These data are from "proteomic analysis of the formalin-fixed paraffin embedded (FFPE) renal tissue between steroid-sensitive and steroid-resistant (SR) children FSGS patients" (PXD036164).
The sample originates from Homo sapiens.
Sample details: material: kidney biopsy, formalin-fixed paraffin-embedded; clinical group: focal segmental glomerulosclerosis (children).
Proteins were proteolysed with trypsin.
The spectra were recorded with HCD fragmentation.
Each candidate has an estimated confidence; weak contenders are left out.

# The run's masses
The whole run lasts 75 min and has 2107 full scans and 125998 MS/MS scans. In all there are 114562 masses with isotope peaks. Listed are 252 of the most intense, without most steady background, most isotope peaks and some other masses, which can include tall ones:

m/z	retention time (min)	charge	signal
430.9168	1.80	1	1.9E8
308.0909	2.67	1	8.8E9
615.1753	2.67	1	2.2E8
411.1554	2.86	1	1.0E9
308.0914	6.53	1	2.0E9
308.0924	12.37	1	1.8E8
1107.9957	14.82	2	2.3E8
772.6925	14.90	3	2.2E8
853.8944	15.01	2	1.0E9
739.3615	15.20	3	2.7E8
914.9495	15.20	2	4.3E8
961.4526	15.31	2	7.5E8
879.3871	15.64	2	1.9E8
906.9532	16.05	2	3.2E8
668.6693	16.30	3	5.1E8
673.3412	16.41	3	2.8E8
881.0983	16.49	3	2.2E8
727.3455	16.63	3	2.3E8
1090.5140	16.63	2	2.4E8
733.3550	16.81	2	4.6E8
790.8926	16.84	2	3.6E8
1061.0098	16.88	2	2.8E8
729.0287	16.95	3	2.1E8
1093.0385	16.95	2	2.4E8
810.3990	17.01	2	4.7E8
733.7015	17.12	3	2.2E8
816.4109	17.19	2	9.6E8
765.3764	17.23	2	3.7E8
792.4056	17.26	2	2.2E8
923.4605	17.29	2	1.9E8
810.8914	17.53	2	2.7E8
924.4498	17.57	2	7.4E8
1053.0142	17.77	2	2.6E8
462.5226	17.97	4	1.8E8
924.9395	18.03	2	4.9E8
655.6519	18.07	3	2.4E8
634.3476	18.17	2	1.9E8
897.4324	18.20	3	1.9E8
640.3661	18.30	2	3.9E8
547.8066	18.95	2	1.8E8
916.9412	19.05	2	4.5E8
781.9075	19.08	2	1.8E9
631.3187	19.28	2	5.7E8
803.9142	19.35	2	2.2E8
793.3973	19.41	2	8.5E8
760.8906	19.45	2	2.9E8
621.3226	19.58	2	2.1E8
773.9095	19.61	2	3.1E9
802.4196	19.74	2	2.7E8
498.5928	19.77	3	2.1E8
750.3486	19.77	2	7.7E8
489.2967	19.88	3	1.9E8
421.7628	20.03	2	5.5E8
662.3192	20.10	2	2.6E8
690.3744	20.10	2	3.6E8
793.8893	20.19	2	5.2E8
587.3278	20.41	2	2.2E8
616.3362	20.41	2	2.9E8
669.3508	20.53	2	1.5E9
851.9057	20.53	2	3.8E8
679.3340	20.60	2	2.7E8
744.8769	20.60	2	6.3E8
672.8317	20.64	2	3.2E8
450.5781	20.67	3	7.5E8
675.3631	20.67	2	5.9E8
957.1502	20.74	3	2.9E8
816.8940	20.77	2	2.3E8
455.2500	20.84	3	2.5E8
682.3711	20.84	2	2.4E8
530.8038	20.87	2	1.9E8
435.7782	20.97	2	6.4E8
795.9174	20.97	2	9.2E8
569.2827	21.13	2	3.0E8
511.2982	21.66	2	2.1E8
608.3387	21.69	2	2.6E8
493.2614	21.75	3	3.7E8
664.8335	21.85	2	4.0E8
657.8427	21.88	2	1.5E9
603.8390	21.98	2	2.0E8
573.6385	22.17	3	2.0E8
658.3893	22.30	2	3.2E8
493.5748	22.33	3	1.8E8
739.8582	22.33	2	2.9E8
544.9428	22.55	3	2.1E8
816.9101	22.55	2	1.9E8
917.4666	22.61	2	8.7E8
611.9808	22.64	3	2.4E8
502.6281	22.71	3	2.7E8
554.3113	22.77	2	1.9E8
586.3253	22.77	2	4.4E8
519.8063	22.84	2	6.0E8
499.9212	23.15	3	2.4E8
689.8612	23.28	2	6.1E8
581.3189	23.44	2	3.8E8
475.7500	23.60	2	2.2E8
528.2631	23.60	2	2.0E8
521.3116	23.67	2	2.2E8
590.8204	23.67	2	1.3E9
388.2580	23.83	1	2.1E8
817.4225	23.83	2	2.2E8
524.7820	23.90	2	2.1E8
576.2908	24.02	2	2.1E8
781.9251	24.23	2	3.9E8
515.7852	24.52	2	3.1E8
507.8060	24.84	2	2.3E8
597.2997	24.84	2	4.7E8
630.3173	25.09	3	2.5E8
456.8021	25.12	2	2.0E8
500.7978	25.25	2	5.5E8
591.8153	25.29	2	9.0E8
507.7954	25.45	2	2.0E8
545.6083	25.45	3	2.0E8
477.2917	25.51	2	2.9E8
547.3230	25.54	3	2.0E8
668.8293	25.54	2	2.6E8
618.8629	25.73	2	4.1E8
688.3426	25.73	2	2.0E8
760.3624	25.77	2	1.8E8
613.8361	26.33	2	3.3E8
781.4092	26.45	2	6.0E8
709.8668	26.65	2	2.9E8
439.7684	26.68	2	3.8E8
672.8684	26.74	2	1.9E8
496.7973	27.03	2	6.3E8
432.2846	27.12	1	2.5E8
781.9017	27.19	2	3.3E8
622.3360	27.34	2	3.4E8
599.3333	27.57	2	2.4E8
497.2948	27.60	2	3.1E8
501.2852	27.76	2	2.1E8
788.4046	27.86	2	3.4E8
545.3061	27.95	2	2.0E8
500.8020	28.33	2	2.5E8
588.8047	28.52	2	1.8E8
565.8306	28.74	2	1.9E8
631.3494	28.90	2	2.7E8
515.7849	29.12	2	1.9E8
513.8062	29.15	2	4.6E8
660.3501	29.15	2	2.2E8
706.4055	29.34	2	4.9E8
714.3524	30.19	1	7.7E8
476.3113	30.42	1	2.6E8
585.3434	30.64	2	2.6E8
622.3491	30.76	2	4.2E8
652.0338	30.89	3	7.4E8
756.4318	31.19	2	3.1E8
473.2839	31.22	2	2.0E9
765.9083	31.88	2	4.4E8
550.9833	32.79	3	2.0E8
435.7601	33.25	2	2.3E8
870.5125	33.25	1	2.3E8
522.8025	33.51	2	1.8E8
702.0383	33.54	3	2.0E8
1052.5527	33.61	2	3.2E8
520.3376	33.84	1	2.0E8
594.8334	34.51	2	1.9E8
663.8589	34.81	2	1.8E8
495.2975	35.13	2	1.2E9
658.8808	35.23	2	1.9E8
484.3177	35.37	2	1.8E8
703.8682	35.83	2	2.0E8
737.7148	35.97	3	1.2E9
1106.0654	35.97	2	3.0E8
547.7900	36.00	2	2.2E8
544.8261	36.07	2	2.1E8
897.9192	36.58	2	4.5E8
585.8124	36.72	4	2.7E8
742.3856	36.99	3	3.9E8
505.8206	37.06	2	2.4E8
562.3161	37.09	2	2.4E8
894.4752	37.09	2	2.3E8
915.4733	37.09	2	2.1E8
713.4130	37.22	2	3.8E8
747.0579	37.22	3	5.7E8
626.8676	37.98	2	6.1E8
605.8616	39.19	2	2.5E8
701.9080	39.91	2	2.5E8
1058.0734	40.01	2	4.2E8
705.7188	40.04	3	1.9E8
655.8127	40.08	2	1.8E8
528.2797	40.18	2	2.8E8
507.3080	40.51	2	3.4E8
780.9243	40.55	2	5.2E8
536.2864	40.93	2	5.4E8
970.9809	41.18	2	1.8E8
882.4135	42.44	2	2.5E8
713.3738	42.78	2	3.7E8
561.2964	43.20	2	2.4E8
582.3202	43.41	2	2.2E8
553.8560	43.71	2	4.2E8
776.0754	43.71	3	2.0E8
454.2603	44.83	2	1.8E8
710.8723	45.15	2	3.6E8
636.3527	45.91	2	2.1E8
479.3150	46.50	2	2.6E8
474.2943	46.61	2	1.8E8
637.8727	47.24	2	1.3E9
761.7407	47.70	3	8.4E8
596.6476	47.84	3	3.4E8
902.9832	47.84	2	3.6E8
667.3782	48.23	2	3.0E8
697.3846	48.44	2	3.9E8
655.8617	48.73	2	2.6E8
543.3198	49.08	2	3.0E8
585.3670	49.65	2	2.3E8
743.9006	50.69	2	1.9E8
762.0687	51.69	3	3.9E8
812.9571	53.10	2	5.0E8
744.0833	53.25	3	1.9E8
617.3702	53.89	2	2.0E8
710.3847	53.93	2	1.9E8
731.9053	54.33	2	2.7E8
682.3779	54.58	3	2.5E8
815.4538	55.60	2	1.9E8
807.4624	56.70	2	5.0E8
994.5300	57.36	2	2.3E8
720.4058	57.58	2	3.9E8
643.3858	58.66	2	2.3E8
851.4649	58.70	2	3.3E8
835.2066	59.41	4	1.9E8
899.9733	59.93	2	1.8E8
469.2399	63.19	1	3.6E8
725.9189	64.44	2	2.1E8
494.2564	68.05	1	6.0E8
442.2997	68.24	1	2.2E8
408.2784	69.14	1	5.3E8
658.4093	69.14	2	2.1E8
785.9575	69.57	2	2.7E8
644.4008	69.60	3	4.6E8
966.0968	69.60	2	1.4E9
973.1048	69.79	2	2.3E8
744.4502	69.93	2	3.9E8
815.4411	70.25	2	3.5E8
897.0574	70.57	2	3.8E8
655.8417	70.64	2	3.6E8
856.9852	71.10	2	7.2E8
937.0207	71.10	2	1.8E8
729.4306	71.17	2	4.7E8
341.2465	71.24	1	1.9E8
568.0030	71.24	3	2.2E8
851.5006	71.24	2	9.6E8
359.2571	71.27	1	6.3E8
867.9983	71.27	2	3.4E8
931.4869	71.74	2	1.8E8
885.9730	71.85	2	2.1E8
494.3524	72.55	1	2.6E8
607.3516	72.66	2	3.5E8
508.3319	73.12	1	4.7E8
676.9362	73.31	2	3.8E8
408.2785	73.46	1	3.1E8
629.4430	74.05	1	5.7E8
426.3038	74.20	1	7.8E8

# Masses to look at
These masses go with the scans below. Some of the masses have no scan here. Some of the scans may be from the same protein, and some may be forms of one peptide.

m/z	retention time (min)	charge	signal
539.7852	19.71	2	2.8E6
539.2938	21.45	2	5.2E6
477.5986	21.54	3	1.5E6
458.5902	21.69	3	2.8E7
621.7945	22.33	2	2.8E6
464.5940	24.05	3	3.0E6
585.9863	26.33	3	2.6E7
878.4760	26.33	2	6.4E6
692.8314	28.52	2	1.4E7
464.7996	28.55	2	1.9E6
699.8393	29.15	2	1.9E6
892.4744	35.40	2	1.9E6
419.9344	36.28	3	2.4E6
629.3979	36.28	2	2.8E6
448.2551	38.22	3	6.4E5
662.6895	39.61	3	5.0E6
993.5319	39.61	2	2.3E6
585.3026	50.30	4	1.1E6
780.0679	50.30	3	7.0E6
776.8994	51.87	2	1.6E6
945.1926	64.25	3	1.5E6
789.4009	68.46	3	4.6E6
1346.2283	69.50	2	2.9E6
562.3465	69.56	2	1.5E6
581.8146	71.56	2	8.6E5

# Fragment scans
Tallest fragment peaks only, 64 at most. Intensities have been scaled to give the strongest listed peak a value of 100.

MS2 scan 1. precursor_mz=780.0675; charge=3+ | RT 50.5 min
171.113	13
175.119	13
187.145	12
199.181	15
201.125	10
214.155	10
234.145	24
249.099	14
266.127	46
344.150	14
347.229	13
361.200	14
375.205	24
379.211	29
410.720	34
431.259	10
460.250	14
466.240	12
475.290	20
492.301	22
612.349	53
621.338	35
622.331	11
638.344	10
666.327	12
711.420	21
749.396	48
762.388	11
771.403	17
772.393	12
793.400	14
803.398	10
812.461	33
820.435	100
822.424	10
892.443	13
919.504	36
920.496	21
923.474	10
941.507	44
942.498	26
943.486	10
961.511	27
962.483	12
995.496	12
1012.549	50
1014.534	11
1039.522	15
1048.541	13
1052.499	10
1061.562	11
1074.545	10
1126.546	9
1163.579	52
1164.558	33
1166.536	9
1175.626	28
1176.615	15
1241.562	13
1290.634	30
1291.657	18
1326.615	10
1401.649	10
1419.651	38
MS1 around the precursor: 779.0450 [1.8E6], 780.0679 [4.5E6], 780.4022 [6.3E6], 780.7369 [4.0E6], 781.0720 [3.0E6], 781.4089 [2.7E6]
Marked peaks:
234.145 → y2
347.229 → y3
475.290 → y4
612.349 → y5
711.420 → y6
812.461 → y7
941.507 → y8
1012.549 → y9
1175.626 → y10
1290.634 → y11
266.127 → b2
379.211 → b3
492.301 → b4
621.338 → b5
749.396 → b6
375.205 → b6(2+)
820.435 → b7
410.720 → b7(2+)
919.504 → b8
460.250 → b8(2+)
1048.541 → b9
1163.579 → b10
1401.649 → y12-H2O
249.099 → b2-NH3
361.200 → b3-H2O
803.398 → b7-NH3
171.113 → int. AV
201.125 → int. TV
466.240 → int. TVHQ
Best match: HQILEQAVEDYAETVHQLSK
Confidence: 0.99

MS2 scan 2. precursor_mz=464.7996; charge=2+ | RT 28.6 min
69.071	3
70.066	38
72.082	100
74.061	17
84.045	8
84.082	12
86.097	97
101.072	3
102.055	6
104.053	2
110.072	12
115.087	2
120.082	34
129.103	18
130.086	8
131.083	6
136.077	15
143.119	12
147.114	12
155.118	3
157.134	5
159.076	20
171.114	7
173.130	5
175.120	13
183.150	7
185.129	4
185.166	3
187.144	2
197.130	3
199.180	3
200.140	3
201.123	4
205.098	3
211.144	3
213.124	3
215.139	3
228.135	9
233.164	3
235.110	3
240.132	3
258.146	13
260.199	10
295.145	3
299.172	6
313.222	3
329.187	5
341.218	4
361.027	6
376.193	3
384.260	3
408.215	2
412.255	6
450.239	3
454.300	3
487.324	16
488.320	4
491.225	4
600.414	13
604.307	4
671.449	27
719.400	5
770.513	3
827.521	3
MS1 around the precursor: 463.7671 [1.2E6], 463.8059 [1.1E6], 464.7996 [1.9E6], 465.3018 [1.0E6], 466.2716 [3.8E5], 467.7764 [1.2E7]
Marked peaks:
147.114 → y1
260.199 → y2
487.324 → y5
600.414 → y6
671.449 → y7
770.513 → y8
827.521 → y9
159.076 → b2
258.146 → b3
329.187 → b4
129.103 → y1-H2O
130.086 → y1-NH3
240.132 → b3-H2O
74.061 → a1
131.083 → a2
143.119 → int. VA-CO
157.134 → int. AI-CO
171.114 → int. VA
185.129 → int. AI
228.135 → int. GVA
299.172 → int. AIGG
341.218 → int. GVAI
72.082 → imm. V
84.082 → imm. K-NH3
86.097 → imm. L/I
Best match: TGVAIGGIIK
Confidence: 0.99

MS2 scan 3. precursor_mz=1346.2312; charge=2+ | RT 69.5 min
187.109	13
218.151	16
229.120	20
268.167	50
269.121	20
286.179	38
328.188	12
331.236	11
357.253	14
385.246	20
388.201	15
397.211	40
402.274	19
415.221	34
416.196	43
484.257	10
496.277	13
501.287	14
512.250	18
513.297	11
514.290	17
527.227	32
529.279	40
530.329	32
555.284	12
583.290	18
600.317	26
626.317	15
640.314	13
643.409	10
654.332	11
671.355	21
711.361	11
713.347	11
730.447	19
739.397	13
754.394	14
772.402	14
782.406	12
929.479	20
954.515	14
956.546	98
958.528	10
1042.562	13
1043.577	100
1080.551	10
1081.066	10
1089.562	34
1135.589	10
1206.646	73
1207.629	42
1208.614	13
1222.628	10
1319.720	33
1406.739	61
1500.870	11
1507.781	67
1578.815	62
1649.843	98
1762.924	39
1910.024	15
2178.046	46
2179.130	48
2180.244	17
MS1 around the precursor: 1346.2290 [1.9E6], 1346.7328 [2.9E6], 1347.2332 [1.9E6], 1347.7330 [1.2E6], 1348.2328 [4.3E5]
Marked peaks:
218.151 → y2
331.236 → y3
402.274 → y4
530.329 → y5
643.409 → y6
730.447 → y7
956.546 → y9
1043.577 → y10
1206.646 → y11
1319.720 → y12
1406.739 → y13
1507.781 → y14
754.394 → y14(2+)
1578.815 → y15
1649.843 → y16
1762.924 → y17
1910.024 → y18
1089.562 → y21(2+)
187.109 → b2
286.179 → b3
385.246 → b4
514.290 → b5
782.406 → b8
929.479 → b9
1042.562 → b10
513.297 → y5-NH3
1080.551 → y21-H2O(2+)
1081.066 → y21-NH3(2+)
268.167 → b3-H2O
496.277 → b5-H2O
357.253 → a4
229.120 → int. VE
328.188 → int. VVE
415.221 → int. SVVE
416.196 → int. PGNF
529.279 → int. PGNFI
600.317 → int. PGNFIA
626.317 → int. PESIQA
Best match: VSVVEPGNFIAATSLYSPESIQAIAK
Confidence: 0.99

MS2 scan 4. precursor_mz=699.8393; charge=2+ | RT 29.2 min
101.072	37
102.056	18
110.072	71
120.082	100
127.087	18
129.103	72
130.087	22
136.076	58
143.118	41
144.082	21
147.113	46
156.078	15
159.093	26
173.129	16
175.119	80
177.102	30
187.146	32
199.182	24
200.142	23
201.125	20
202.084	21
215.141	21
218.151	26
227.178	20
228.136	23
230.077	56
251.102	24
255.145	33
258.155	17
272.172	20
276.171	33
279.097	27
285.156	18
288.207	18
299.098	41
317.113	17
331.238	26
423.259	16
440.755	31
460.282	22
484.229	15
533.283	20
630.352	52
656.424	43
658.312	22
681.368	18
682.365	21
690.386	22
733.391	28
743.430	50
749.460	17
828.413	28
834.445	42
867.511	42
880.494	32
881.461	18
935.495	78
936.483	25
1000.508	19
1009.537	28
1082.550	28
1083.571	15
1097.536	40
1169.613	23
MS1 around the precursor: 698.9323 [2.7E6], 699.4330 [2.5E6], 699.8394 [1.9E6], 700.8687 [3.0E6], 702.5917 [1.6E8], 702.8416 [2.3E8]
Marked peaks: -
Best match: unassigned

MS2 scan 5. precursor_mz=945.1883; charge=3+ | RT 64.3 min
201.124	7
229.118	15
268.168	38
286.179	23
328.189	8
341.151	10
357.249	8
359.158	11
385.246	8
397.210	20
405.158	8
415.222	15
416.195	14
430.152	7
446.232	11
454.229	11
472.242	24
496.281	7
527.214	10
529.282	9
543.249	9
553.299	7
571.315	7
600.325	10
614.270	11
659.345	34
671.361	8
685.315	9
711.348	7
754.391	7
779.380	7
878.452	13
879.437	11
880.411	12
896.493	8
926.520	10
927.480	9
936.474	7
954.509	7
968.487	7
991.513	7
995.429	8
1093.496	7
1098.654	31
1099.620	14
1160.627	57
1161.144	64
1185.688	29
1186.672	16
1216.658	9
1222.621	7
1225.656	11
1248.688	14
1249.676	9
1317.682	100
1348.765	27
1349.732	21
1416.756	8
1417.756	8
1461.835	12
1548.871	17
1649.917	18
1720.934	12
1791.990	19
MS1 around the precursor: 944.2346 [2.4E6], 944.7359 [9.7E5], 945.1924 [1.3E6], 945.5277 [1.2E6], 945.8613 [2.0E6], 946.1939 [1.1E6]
Marked peaks:
1098.654 → y10
1185.688 → y11
1461.835 → y13
1548.871 → y14
1649.917 → y15
1791.990 → y17
896.493 → y17(2+)
1160.627 → y22(2+)
286.179 → b3
385.246 → b4
268.168 → b3-H2O
496.281 → b5-H2O
357.249 → a4
328.189 → int. VVE
415.222 → int. SVVE
416.195 → int. PGNF
529.282 → int. PGNFI
Best match: VSVVEPGNFIAATSLYSPESIQAIAK[+14.0157]K
Confidence: 0.25
Could also be: VSVVEPGNFIAATSLYSPE[+14.0157]SIQAIAKK - 0.10

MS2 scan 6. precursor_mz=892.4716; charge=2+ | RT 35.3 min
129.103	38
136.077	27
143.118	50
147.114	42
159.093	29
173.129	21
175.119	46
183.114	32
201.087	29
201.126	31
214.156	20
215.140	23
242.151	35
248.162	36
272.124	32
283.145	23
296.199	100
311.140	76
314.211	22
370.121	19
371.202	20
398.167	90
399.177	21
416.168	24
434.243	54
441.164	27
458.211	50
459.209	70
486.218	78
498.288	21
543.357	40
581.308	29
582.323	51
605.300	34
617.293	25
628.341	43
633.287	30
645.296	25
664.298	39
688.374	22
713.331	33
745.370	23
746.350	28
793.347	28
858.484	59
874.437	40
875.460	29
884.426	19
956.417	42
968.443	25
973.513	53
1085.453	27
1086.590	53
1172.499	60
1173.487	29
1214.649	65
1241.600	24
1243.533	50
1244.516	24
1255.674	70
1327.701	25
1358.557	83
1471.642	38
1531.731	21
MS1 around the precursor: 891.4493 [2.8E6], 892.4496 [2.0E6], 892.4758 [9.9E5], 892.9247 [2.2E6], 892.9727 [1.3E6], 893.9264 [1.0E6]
Marked peaks:
147.114 → y1
543.357 → y5
858.484 → y8
498.288 → y9(2+)
1255.674 → y11
628.341 → y11(2+)
201.087 → b2
272.124 → b3
1241.600 → b12
129.103 → y1-H2O
398.167 → b5-H2O
136.077 → imm. Y
Best match: [+27.9949]-TAASGIPYHSEVPVSLK
Confidence: 0.30

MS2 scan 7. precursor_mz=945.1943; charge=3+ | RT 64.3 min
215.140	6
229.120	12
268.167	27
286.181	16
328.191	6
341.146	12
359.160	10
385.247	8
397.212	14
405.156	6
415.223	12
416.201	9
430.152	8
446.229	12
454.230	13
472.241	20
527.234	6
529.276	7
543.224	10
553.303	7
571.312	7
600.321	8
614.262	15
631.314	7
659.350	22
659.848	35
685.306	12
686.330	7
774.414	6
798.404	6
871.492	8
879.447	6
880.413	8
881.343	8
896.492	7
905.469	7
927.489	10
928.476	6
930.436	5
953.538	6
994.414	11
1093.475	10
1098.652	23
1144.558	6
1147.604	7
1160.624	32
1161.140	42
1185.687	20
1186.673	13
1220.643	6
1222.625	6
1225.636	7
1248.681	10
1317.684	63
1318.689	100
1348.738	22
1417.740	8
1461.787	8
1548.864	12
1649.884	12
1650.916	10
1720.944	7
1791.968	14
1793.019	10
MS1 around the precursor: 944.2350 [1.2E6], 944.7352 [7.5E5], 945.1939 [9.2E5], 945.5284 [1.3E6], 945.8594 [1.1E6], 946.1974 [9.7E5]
Marked peaks:
1098.652 → y10
1185.687 → y11
1348.738 → y12
1548.864 → y14
1649.884 → y15
1720.944 → y16
1791.968 → y17
896.492 → y17(2+)
1160.624 → y22(2+)
286.181 → b3
385.247 → b4
268.167 → b3-H2O
529.276 → int. PGNFI
Best match: VSVVEPGNFIAATSLYSPESIQAIAK[+14.0157]K
Confidence: 0.25
Could also be: VSVVEPGNFIAATSLYSPE[+14.0157]SIQAIAKK - 0.10

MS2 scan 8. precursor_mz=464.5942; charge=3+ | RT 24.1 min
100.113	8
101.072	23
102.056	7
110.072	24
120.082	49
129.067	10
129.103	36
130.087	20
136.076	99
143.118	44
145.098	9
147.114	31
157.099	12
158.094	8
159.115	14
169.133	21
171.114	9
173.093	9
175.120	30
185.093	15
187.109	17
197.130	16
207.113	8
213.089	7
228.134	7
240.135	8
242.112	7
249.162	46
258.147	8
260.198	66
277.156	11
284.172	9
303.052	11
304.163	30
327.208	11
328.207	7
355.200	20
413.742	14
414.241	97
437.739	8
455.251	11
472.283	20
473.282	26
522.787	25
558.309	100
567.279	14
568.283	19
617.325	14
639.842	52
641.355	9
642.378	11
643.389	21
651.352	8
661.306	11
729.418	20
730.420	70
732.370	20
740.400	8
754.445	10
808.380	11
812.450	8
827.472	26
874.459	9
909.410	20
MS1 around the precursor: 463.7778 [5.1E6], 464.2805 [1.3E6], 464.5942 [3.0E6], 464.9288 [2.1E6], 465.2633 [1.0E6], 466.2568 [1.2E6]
Marked peaks:
175.120 → y1
304.163 → y2
617.325 → y5
874.459 → y7
437.739 → y7(2+)
522.787 → y9(2+)
558.309 → y10(2+)
639.842 → y11(2+)
277.156 → b2
158.094 → y1-NH3
643.389 → b6-NH3
249.162 → a2
102.056 → imm. E
136.076 → imm. Y
Best match: LYAGLK[+14.0157]DLAEER
Confidence: 0.70
Could also be: LYAGLKD[+14.0157]LAEER - 0.20

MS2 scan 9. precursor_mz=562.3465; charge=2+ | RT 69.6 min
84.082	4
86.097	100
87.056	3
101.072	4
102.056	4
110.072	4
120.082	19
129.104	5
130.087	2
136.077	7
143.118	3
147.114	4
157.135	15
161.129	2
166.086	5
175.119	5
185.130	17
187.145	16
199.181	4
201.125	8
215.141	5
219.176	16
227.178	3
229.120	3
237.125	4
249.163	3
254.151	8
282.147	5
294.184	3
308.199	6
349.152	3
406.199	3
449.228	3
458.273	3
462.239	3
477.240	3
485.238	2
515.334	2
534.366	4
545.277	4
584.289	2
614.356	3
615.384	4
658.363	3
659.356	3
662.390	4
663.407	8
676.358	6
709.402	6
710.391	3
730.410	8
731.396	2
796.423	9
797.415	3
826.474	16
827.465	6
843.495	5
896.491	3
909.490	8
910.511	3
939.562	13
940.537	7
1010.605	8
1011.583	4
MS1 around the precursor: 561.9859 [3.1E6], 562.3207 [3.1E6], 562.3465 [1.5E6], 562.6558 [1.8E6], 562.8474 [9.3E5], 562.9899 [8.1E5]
Marked peaks:
161.129 → y1
308.199 → y2
534.366 → y4
663.407 → y5
826.474 → y6
939.562 → y7
1010.605 → y8
185.130 → b2
143.118 → y1-H2O
157.135 → a2
199.181 → int. LL-CO
227.178 → int. LL
406.199 → int. IYE
477.240 → int. AIYE
86.097 → imm. L/I
102.056 → imm. E
120.082 → imm. F
136.077 → imm. Y
Best match: IAIYELLFK[+14.0157]
Confidence: 0.20
Could also be: IAIYE[+14.0157]LLFK - 0.15

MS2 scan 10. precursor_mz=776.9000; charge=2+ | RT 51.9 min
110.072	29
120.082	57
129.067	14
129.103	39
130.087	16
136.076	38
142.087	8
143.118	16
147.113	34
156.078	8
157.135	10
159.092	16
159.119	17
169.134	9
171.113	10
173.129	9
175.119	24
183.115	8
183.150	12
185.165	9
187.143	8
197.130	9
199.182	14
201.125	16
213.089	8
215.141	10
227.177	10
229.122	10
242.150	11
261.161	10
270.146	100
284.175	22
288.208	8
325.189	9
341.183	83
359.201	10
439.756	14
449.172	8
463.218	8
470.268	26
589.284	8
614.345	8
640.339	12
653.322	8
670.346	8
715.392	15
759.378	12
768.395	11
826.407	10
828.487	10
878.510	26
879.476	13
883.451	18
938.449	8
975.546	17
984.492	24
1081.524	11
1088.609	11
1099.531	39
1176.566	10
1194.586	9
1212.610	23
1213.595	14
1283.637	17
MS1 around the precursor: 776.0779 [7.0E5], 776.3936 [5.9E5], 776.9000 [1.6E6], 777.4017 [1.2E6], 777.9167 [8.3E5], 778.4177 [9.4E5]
Marked peaks:
147.113 → y1
284.175 → y2
640.339 → y5
826.407 → y6
883.451 → y7
984.492 → y8
1099.531 → y9
1212.610 → y10
1283.637 → y11
142.087 → b1
270.146 → b2
341.183 → b3
670.346 → b6
129.103 → y1-H2O
130.087 → y1-NH3
1081.524 → y9-H2O
1194.586 → y10-H2O
653.322 → b6-NH3
242.150 → a2
768.395 → precursor-NH3(2+)
110.072 → imm. H
159.092 → imm. W
Best match: [+27.9949]-LQALDTGWNELHK
Confidence: 0.90

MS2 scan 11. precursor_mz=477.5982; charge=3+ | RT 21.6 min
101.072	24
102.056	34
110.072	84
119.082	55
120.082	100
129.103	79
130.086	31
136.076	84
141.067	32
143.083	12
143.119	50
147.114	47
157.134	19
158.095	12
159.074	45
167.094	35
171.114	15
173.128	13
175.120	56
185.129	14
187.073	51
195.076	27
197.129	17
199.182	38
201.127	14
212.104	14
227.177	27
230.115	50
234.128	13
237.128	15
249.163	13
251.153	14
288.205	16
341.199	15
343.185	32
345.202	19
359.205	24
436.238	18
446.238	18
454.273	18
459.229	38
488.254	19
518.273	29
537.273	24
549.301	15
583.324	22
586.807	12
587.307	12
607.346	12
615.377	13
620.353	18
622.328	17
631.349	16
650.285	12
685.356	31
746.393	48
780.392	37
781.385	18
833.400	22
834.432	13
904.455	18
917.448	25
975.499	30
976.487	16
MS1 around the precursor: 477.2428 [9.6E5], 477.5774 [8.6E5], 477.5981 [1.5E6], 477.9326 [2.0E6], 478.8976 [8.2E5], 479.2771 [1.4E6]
Marked peaks:
147.114 → y1
341.199 → y2
454.273 → y3
583.324 → y4
746.393 → y5
833.400 → y6
904.455 → y7
975.499 → y8
488.254 → y8(2+)
230.115 → b2
129.103 → y1-H2O
130.086 → y1-NH3
212.104 → b2-H2O
101.072 → imm. Q
102.056 → imm. E
110.072 → imm. H
136.076 → imm. Y
Best match: TQILAASYELH[+57.0215]K
Confidence: 0.90

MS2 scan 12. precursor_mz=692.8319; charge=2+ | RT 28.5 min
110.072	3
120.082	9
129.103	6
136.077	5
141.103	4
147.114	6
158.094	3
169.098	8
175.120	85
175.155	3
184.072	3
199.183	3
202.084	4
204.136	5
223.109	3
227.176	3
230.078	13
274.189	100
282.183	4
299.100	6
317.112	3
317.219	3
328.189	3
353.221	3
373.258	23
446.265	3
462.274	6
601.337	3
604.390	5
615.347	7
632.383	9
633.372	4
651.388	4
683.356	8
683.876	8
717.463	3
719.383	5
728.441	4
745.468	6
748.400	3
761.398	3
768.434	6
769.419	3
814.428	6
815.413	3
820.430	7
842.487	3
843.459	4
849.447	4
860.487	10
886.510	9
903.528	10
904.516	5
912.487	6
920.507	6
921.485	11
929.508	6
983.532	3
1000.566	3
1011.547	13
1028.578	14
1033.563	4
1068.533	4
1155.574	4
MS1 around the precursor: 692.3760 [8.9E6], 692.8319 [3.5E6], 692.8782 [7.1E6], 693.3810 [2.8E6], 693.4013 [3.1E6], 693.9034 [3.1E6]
Marked peaks:
147.114 → y1
204.136 → y2
317.219 → y3
446.265 → y4
719.383 → y6
820.430 → y7
921.485 → y8
1155.574 → y10
230.078 → b2
317.112 → b3
129.103 → y1-H2O
299.100 → b3-H2O
202.084 → a2
120.082 → imm. F
Best match: NDSFTTC[+57.0215]IELGK
Confidence: 0.99

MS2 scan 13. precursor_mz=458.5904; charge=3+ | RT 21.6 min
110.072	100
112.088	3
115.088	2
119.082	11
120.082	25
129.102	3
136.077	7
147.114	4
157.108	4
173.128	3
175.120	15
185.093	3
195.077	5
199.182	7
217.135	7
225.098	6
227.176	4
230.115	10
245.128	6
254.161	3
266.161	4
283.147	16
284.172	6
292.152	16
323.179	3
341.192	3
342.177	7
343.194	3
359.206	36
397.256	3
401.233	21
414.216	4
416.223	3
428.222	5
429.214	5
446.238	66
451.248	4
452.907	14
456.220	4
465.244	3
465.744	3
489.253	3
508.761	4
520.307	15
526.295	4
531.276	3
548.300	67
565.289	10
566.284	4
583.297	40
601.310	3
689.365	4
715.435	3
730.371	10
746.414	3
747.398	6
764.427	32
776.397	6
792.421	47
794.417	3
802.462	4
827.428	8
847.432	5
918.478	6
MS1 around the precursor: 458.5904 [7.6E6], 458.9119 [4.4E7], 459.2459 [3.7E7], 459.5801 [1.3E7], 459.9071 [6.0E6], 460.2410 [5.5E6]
Relative to scan 11, the neutral mass is about 57.02 Da lighter. Recurring here: scan 11's b2 and y1. Moved by the same mass: scan 11's y2 to 284.172, y3 to 397.256, y4 to 526.295, y5 to 689.365, y7 to 847.432.
Marked peaks:
147.114 → y1
284.172 → y2
397.256 → y3
526.295 → y4
689.365 → y5
776.397 → y6
847.432 → y7
918.478 → y8
230.115 → b2
343.194 → b3
129.102 → y1-H2O
266.161 → y2-H2O
452.907 → precursor-NH3(3+)
110.072 → imm. H
136.077 → imm. Y
Best match: TQILAASYELHK
Confidence: 0.99
Probably mixed in: RPFFPFHSPSR/3 at m/z 458.91, with y1 175.120, b2 254.161, y3 359.206, b3 401.233, y4 446.238, b4 548.300, y5 583.297, b6 792.421

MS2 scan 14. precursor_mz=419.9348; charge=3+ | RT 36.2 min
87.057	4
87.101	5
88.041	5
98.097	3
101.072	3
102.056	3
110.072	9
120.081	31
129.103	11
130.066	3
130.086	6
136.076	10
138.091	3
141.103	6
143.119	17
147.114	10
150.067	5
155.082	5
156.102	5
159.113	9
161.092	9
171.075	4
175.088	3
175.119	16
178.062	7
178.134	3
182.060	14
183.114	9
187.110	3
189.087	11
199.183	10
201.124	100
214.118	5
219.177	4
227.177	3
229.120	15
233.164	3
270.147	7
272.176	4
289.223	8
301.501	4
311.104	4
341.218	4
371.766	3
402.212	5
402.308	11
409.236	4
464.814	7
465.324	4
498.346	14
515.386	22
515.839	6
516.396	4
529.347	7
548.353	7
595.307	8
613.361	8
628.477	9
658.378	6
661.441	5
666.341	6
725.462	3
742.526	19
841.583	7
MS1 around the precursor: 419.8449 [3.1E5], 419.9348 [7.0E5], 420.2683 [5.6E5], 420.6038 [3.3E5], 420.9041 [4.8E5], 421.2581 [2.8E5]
Marked peaks:
147.114 → y1
289.223 → y2
402.308 → y3
515.386 → y4
628.477 → y5
742.526 → y6
371.766 → y6(2+)
841.583 → y7
464.814 → y8(2+)
229.120 → b2
129.103 → y1-H2O
130.086 → y1-NH3
88.041 → a1
201.124 → a2
341.218 → int. NIL
87.057 → imm. N
Best match: DLTSVNILLK[+14.0157]K
Confidence: 0.90

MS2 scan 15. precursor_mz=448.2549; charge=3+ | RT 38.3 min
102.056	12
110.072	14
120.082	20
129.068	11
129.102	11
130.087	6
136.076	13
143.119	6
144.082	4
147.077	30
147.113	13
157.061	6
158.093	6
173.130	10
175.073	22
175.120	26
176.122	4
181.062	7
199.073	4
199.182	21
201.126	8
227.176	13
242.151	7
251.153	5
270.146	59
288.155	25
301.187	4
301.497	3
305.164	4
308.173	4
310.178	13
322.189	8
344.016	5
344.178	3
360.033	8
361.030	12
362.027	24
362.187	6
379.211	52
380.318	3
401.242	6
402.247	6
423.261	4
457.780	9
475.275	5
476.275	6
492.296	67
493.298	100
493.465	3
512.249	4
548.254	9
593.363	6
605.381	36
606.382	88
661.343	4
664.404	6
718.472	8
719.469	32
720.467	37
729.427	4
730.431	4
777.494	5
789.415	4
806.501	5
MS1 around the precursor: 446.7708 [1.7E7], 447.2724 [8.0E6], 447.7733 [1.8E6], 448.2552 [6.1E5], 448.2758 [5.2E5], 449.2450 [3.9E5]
Marked peaks:
147.113 → y1
310.178 → y2
423.261 → y3
593.363 → y5
664.404 → y6
777.494 → y7
457.780 → y8(2+)
129.102 → y1-H2O
130.087 → y1-NH3
147.077 → y2-NH3(2+)
548.254 → b5-H2O
102.056 → a1
110.072 → imm. H
136.076 → imm. Y
Best match: EDAIHLAGLIYK
Confidence: 0.90
Probably mixed in: SSLLLGFR/2 at m/z 446.77, with b2 175.073, y1 175.120, b3 288.155, y2 322.189, y3 379.211, b4 401.242, y4 492.296, y5 605.381

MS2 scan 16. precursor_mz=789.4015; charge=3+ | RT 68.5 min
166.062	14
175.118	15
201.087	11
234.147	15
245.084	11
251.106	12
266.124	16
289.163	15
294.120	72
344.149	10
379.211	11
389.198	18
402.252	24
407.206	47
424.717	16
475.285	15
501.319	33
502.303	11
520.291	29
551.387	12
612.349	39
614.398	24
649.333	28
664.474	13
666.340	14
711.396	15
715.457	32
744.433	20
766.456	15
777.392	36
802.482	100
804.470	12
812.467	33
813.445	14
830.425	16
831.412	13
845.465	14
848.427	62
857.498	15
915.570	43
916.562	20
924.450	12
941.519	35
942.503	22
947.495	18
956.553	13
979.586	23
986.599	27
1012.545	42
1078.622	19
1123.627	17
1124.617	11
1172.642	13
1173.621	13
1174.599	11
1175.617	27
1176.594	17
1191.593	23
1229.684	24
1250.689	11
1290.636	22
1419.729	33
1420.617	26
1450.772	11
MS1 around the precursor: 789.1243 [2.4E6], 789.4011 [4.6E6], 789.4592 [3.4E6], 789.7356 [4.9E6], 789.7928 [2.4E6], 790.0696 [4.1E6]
Relative to scan 1, this peptide measures about 28.00 Da heavier. The peaks in common include that scan's y2, y4, y5, y7, y8, y9, y10 and y11. Moved by the same mass: scan 1's b2 to 294.120, b3 to 407.206, b4 to 520.291, b5 to 649.333, b6 to 777.392.
Marked peaks:
234.147 → y2
475.285 → y4
612.349 → y5
812.467 → y7
941.519 → y8
1012.545 → y9
1175.617 → y10
1290.636 → y11
166.062 → b1
294.120 → b2
407.206 → b3
520.291 → b4
649.333 → b5
777.392 → b6
389.198 → b6(2+)
848.427 → b7
424.717 → b7(2+)
947.495 → b8
830.425 → b7-H2O
831.412 → b7-NH3
266.124 → a2
379.211 → a3
201.087 → int. AE
344.149 → int. VED
Best match: [+27.9949]-HQILEQAVEDYAETVHQLSK
Confidence: 0.85

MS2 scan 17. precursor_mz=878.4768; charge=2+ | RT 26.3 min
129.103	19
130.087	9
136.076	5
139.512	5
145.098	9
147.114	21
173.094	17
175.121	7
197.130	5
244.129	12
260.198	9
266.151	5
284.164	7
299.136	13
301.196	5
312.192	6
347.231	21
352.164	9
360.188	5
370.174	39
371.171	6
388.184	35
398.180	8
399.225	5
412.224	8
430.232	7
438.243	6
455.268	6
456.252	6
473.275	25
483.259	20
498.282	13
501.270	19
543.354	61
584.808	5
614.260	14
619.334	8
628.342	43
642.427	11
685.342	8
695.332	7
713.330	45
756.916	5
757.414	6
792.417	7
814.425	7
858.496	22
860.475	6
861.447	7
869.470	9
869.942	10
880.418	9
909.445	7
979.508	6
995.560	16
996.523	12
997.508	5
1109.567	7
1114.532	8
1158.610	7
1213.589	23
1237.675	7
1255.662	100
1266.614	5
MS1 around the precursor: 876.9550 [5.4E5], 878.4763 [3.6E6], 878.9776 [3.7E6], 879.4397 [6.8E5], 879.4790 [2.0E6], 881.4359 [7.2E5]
Marked peaks:
147.114 → y1
260.198 → y2
347.231 → y3
543.354 → y5
642.427 → y6
858.496 → y8
995.560 → y9
498.282 → y9(2+)
1158.610 → y10
1255.662 → y11
628.342 → y11(2+)
756.916 → y14(2+)
792.417 → y15(2+)
173.094 → b2
244.129 → b3
388.184 → b5
501.270 → b6
1114.532 → b11
1213.589 → b12
129.103 → y1-H2O
130.087 → y1-NH3
1237.675 → y11-H2O
619.334 → y11-H2O(2+)
370.174 → b5-H2O
483.259 → b6-H2O
145.098 → a2
360.188 → a5
473.275 → a6
869.470 → precursor-H2O(2+)
197.130 → int. VP
266.151 → int. PVS-H2O
284.164 → int. PVS
614.260 → int. PYHSE
713.330 → int. PYHSEV
136.076 → imm. Y
757.414 → y14(2+)+i
Best match: TAASGIPYHSEVPVSLK
Confidence: 0.99

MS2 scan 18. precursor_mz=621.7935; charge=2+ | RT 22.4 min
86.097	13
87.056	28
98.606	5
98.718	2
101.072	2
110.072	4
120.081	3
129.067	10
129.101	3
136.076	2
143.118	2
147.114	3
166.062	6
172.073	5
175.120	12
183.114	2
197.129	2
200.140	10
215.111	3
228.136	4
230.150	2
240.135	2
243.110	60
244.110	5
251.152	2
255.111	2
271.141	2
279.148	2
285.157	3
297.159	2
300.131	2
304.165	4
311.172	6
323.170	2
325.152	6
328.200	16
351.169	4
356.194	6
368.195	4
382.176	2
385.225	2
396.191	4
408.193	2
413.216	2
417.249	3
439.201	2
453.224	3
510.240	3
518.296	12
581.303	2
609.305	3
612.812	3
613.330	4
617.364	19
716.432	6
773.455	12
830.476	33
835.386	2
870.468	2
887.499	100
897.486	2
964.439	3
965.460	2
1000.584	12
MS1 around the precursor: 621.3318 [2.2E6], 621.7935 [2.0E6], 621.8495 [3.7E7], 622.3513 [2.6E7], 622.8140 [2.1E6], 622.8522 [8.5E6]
Marked peaks: -
Best match: no peptide assigned

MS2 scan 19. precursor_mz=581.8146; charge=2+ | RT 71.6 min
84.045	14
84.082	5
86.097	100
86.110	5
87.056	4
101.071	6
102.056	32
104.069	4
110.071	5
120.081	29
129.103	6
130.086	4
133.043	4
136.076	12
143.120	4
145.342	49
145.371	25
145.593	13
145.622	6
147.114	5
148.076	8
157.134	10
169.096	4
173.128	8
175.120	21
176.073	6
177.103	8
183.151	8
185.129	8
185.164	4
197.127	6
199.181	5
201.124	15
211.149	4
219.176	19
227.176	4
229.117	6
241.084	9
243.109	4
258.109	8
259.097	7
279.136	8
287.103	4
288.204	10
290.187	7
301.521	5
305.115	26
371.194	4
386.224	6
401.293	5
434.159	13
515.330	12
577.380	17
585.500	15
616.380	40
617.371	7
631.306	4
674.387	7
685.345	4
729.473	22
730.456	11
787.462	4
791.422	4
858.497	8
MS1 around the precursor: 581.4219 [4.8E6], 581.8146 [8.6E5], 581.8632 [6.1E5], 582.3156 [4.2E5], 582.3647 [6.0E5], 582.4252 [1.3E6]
Marked peaks:
175.120 → y1
288.204 → y2
401.293 → y3
515.330 → y4
616.380 → y5
729.473 → y6
858.497 → y7
176.073 → b1
305.115 → b2
434.159 → b3
287.103 → b2-H2O
148.076 → a1
199.181 → int. LI-CO
227.176 → int. LI
84.045 → imm. E-H2O
86.097 → imm. L/I
87.056 → imm. N
102.056 → imm. E
120.081 → imm. F
Best match: [+27.9949]-FEELTNLIR
Confidence: 0.85

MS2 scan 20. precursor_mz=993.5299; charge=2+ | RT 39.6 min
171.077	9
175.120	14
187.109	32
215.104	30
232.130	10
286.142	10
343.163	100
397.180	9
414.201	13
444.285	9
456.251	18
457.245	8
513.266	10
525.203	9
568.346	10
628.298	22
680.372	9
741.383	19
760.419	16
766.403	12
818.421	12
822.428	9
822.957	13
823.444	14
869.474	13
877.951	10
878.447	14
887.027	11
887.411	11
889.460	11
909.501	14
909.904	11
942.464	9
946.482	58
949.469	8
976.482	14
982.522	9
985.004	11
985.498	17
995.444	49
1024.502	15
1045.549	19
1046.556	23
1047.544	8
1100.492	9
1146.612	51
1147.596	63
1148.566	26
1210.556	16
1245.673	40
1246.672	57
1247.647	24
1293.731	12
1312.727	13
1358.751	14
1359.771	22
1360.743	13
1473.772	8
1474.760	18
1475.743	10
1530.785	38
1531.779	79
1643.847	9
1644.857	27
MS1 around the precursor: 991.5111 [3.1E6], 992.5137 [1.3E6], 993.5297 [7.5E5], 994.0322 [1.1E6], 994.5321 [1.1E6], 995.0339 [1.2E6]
Marked peaks:
444.285 → y4
760.419 → y6
889.460 → y7
946.482 → y8
1045.549 → y9
1146.612 → y10
1245.673 → y11
1358.751 → y12
1473.772 → y13
1530.785 → y14
215.104 → b2
343.163 → b3
456.251 → b4
513.266 → b5
628.298 → b6
741.383 → b7
877.951 → y16-NH3(2+)
187.109 → a2
985.004 → precursor-NH3(2+)
286.142 → int. IGD
414.201 → int. QIGD
878.447 → y16-NH3(2+)+i
985.498 → precursor-NH3(2+)+i
1046.556 → y9+i
1246.672 → y11+i
Best match: DVQIGDIVTVGEC[+57.0215]RPLSK
Confidence: 0.99

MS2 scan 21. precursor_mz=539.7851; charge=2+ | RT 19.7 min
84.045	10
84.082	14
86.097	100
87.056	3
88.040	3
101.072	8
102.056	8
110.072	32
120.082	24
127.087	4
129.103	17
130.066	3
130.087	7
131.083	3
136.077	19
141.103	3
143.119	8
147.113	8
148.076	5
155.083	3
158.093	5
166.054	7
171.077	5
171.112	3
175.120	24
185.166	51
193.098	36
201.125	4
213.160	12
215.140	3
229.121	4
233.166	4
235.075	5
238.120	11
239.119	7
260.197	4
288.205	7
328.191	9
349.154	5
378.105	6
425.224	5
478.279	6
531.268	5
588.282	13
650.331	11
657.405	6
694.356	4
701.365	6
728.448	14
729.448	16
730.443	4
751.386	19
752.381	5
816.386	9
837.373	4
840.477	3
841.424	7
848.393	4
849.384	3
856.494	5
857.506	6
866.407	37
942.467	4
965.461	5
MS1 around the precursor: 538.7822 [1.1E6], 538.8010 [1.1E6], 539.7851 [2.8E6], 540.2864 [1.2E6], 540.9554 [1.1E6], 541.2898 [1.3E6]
Marked peaks:
175.120 → y1
478.279 → y3
650.331 → y5
751.386 → y6
866.407 → y7
965.461 → y8
213.160 → b2
328.191 → b3
158.093 → y1-NH3
848.393 → y7-H2O
849.384 → y7-NH3
185.166 → a2
531.268 → precursor-NH3(2+)
86.097 → imm. L/I
88.040 → imm. D
120.082 → imm. F
Best match: LVDTGDK[+27.9949]FR
Confidence: 0.90

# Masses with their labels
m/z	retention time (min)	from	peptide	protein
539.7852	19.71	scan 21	LVDTGDK[+27.9949]FR	SPTBN1
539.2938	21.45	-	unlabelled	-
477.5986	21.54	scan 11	TQILAASYELH[+57.0215]K	SPTBN1
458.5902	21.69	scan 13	TQILAASYELHK	SPTBN1
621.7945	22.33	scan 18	unlabelled	-
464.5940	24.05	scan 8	LYAGLK[+14.0157]DLAEER (site uncertain)	SPTBN1
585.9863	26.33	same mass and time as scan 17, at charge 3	TAASGIPYHSEVPVSLK	SPTBN1
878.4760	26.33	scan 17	TAASGIPYHSEVPVSLK	SPTBN1
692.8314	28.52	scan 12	NDSFTTC[+57.0215]IELGK	SPTBN1
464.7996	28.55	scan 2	TGVAIGGIIK	MYO7B
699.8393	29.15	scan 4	unlabelled	-
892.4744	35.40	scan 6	[+27.9949]-TAASGIPYHSEVPVSLK (only a guess)	SPTBN1, if the peptide is right
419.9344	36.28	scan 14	DLTSVNILLK[+14.0157]K	SPTBN1 (or a close relative)
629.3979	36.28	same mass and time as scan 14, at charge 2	DLTSVNILLK[+14.0157]K	SPTBN1 (or a close relative)
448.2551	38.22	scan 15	EDAIHLAGLIYK	MYO7B
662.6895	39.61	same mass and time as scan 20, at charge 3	DVQIGDIVTVGEC[+57.0215]RPLSK	RPS11
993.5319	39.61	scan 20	DVQIGDIVTVGEC[+57.0215]RPLSK	RPS11
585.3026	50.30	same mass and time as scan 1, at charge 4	HQILEQAVEDYAETVHQLSK	SPTBN1
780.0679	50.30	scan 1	HQILEQAVEDYAETVHQLSK	SPTBN1
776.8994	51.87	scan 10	[+27.9949]-LQALDTGWNELHK	SPTBN1
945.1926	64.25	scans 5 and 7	VSVVEPGNFIAATSLYSPESIQAIAK[+14.0157]K (only a guess)	BDH1, if the peptide is right
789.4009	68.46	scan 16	[+27.9949]-HQILEQAVEDYAETVHQLSK	SPTBN1
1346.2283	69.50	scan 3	VSVVEPGNFIAATSLYSPESIQAIAK	BDH1
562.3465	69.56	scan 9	IAIYELLFK[+14.0157] (only a guess)	RPS10, if the peptide is right
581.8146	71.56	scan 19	[+27.9949]-FEELTNLIR	EIF3CL (or a close relative)

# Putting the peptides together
- Scans 1, 8, 10, 11, 12, 13, 14, 16, 17 and 21: 8 peptides of Spectrin beta chain, non-erythrocytic 1 (SPTBN1, Q01082). These scans cover residues 1144-1156, 1411-1421, 1634-1653, 1679-1690, 1798-1809, 1907-1915, 1964-1975 and 2242-2258 of its 2364 residues. 1 of the peptides could also come from a close relative. Scan 6 may belong here too.
- Scans 2 and 15: 2 peptides of Unconventional myosin-VIIb (MYO7B, Q6PIF6). These scans cover residues 20-29 and 1929-1940 of its 2116 residues.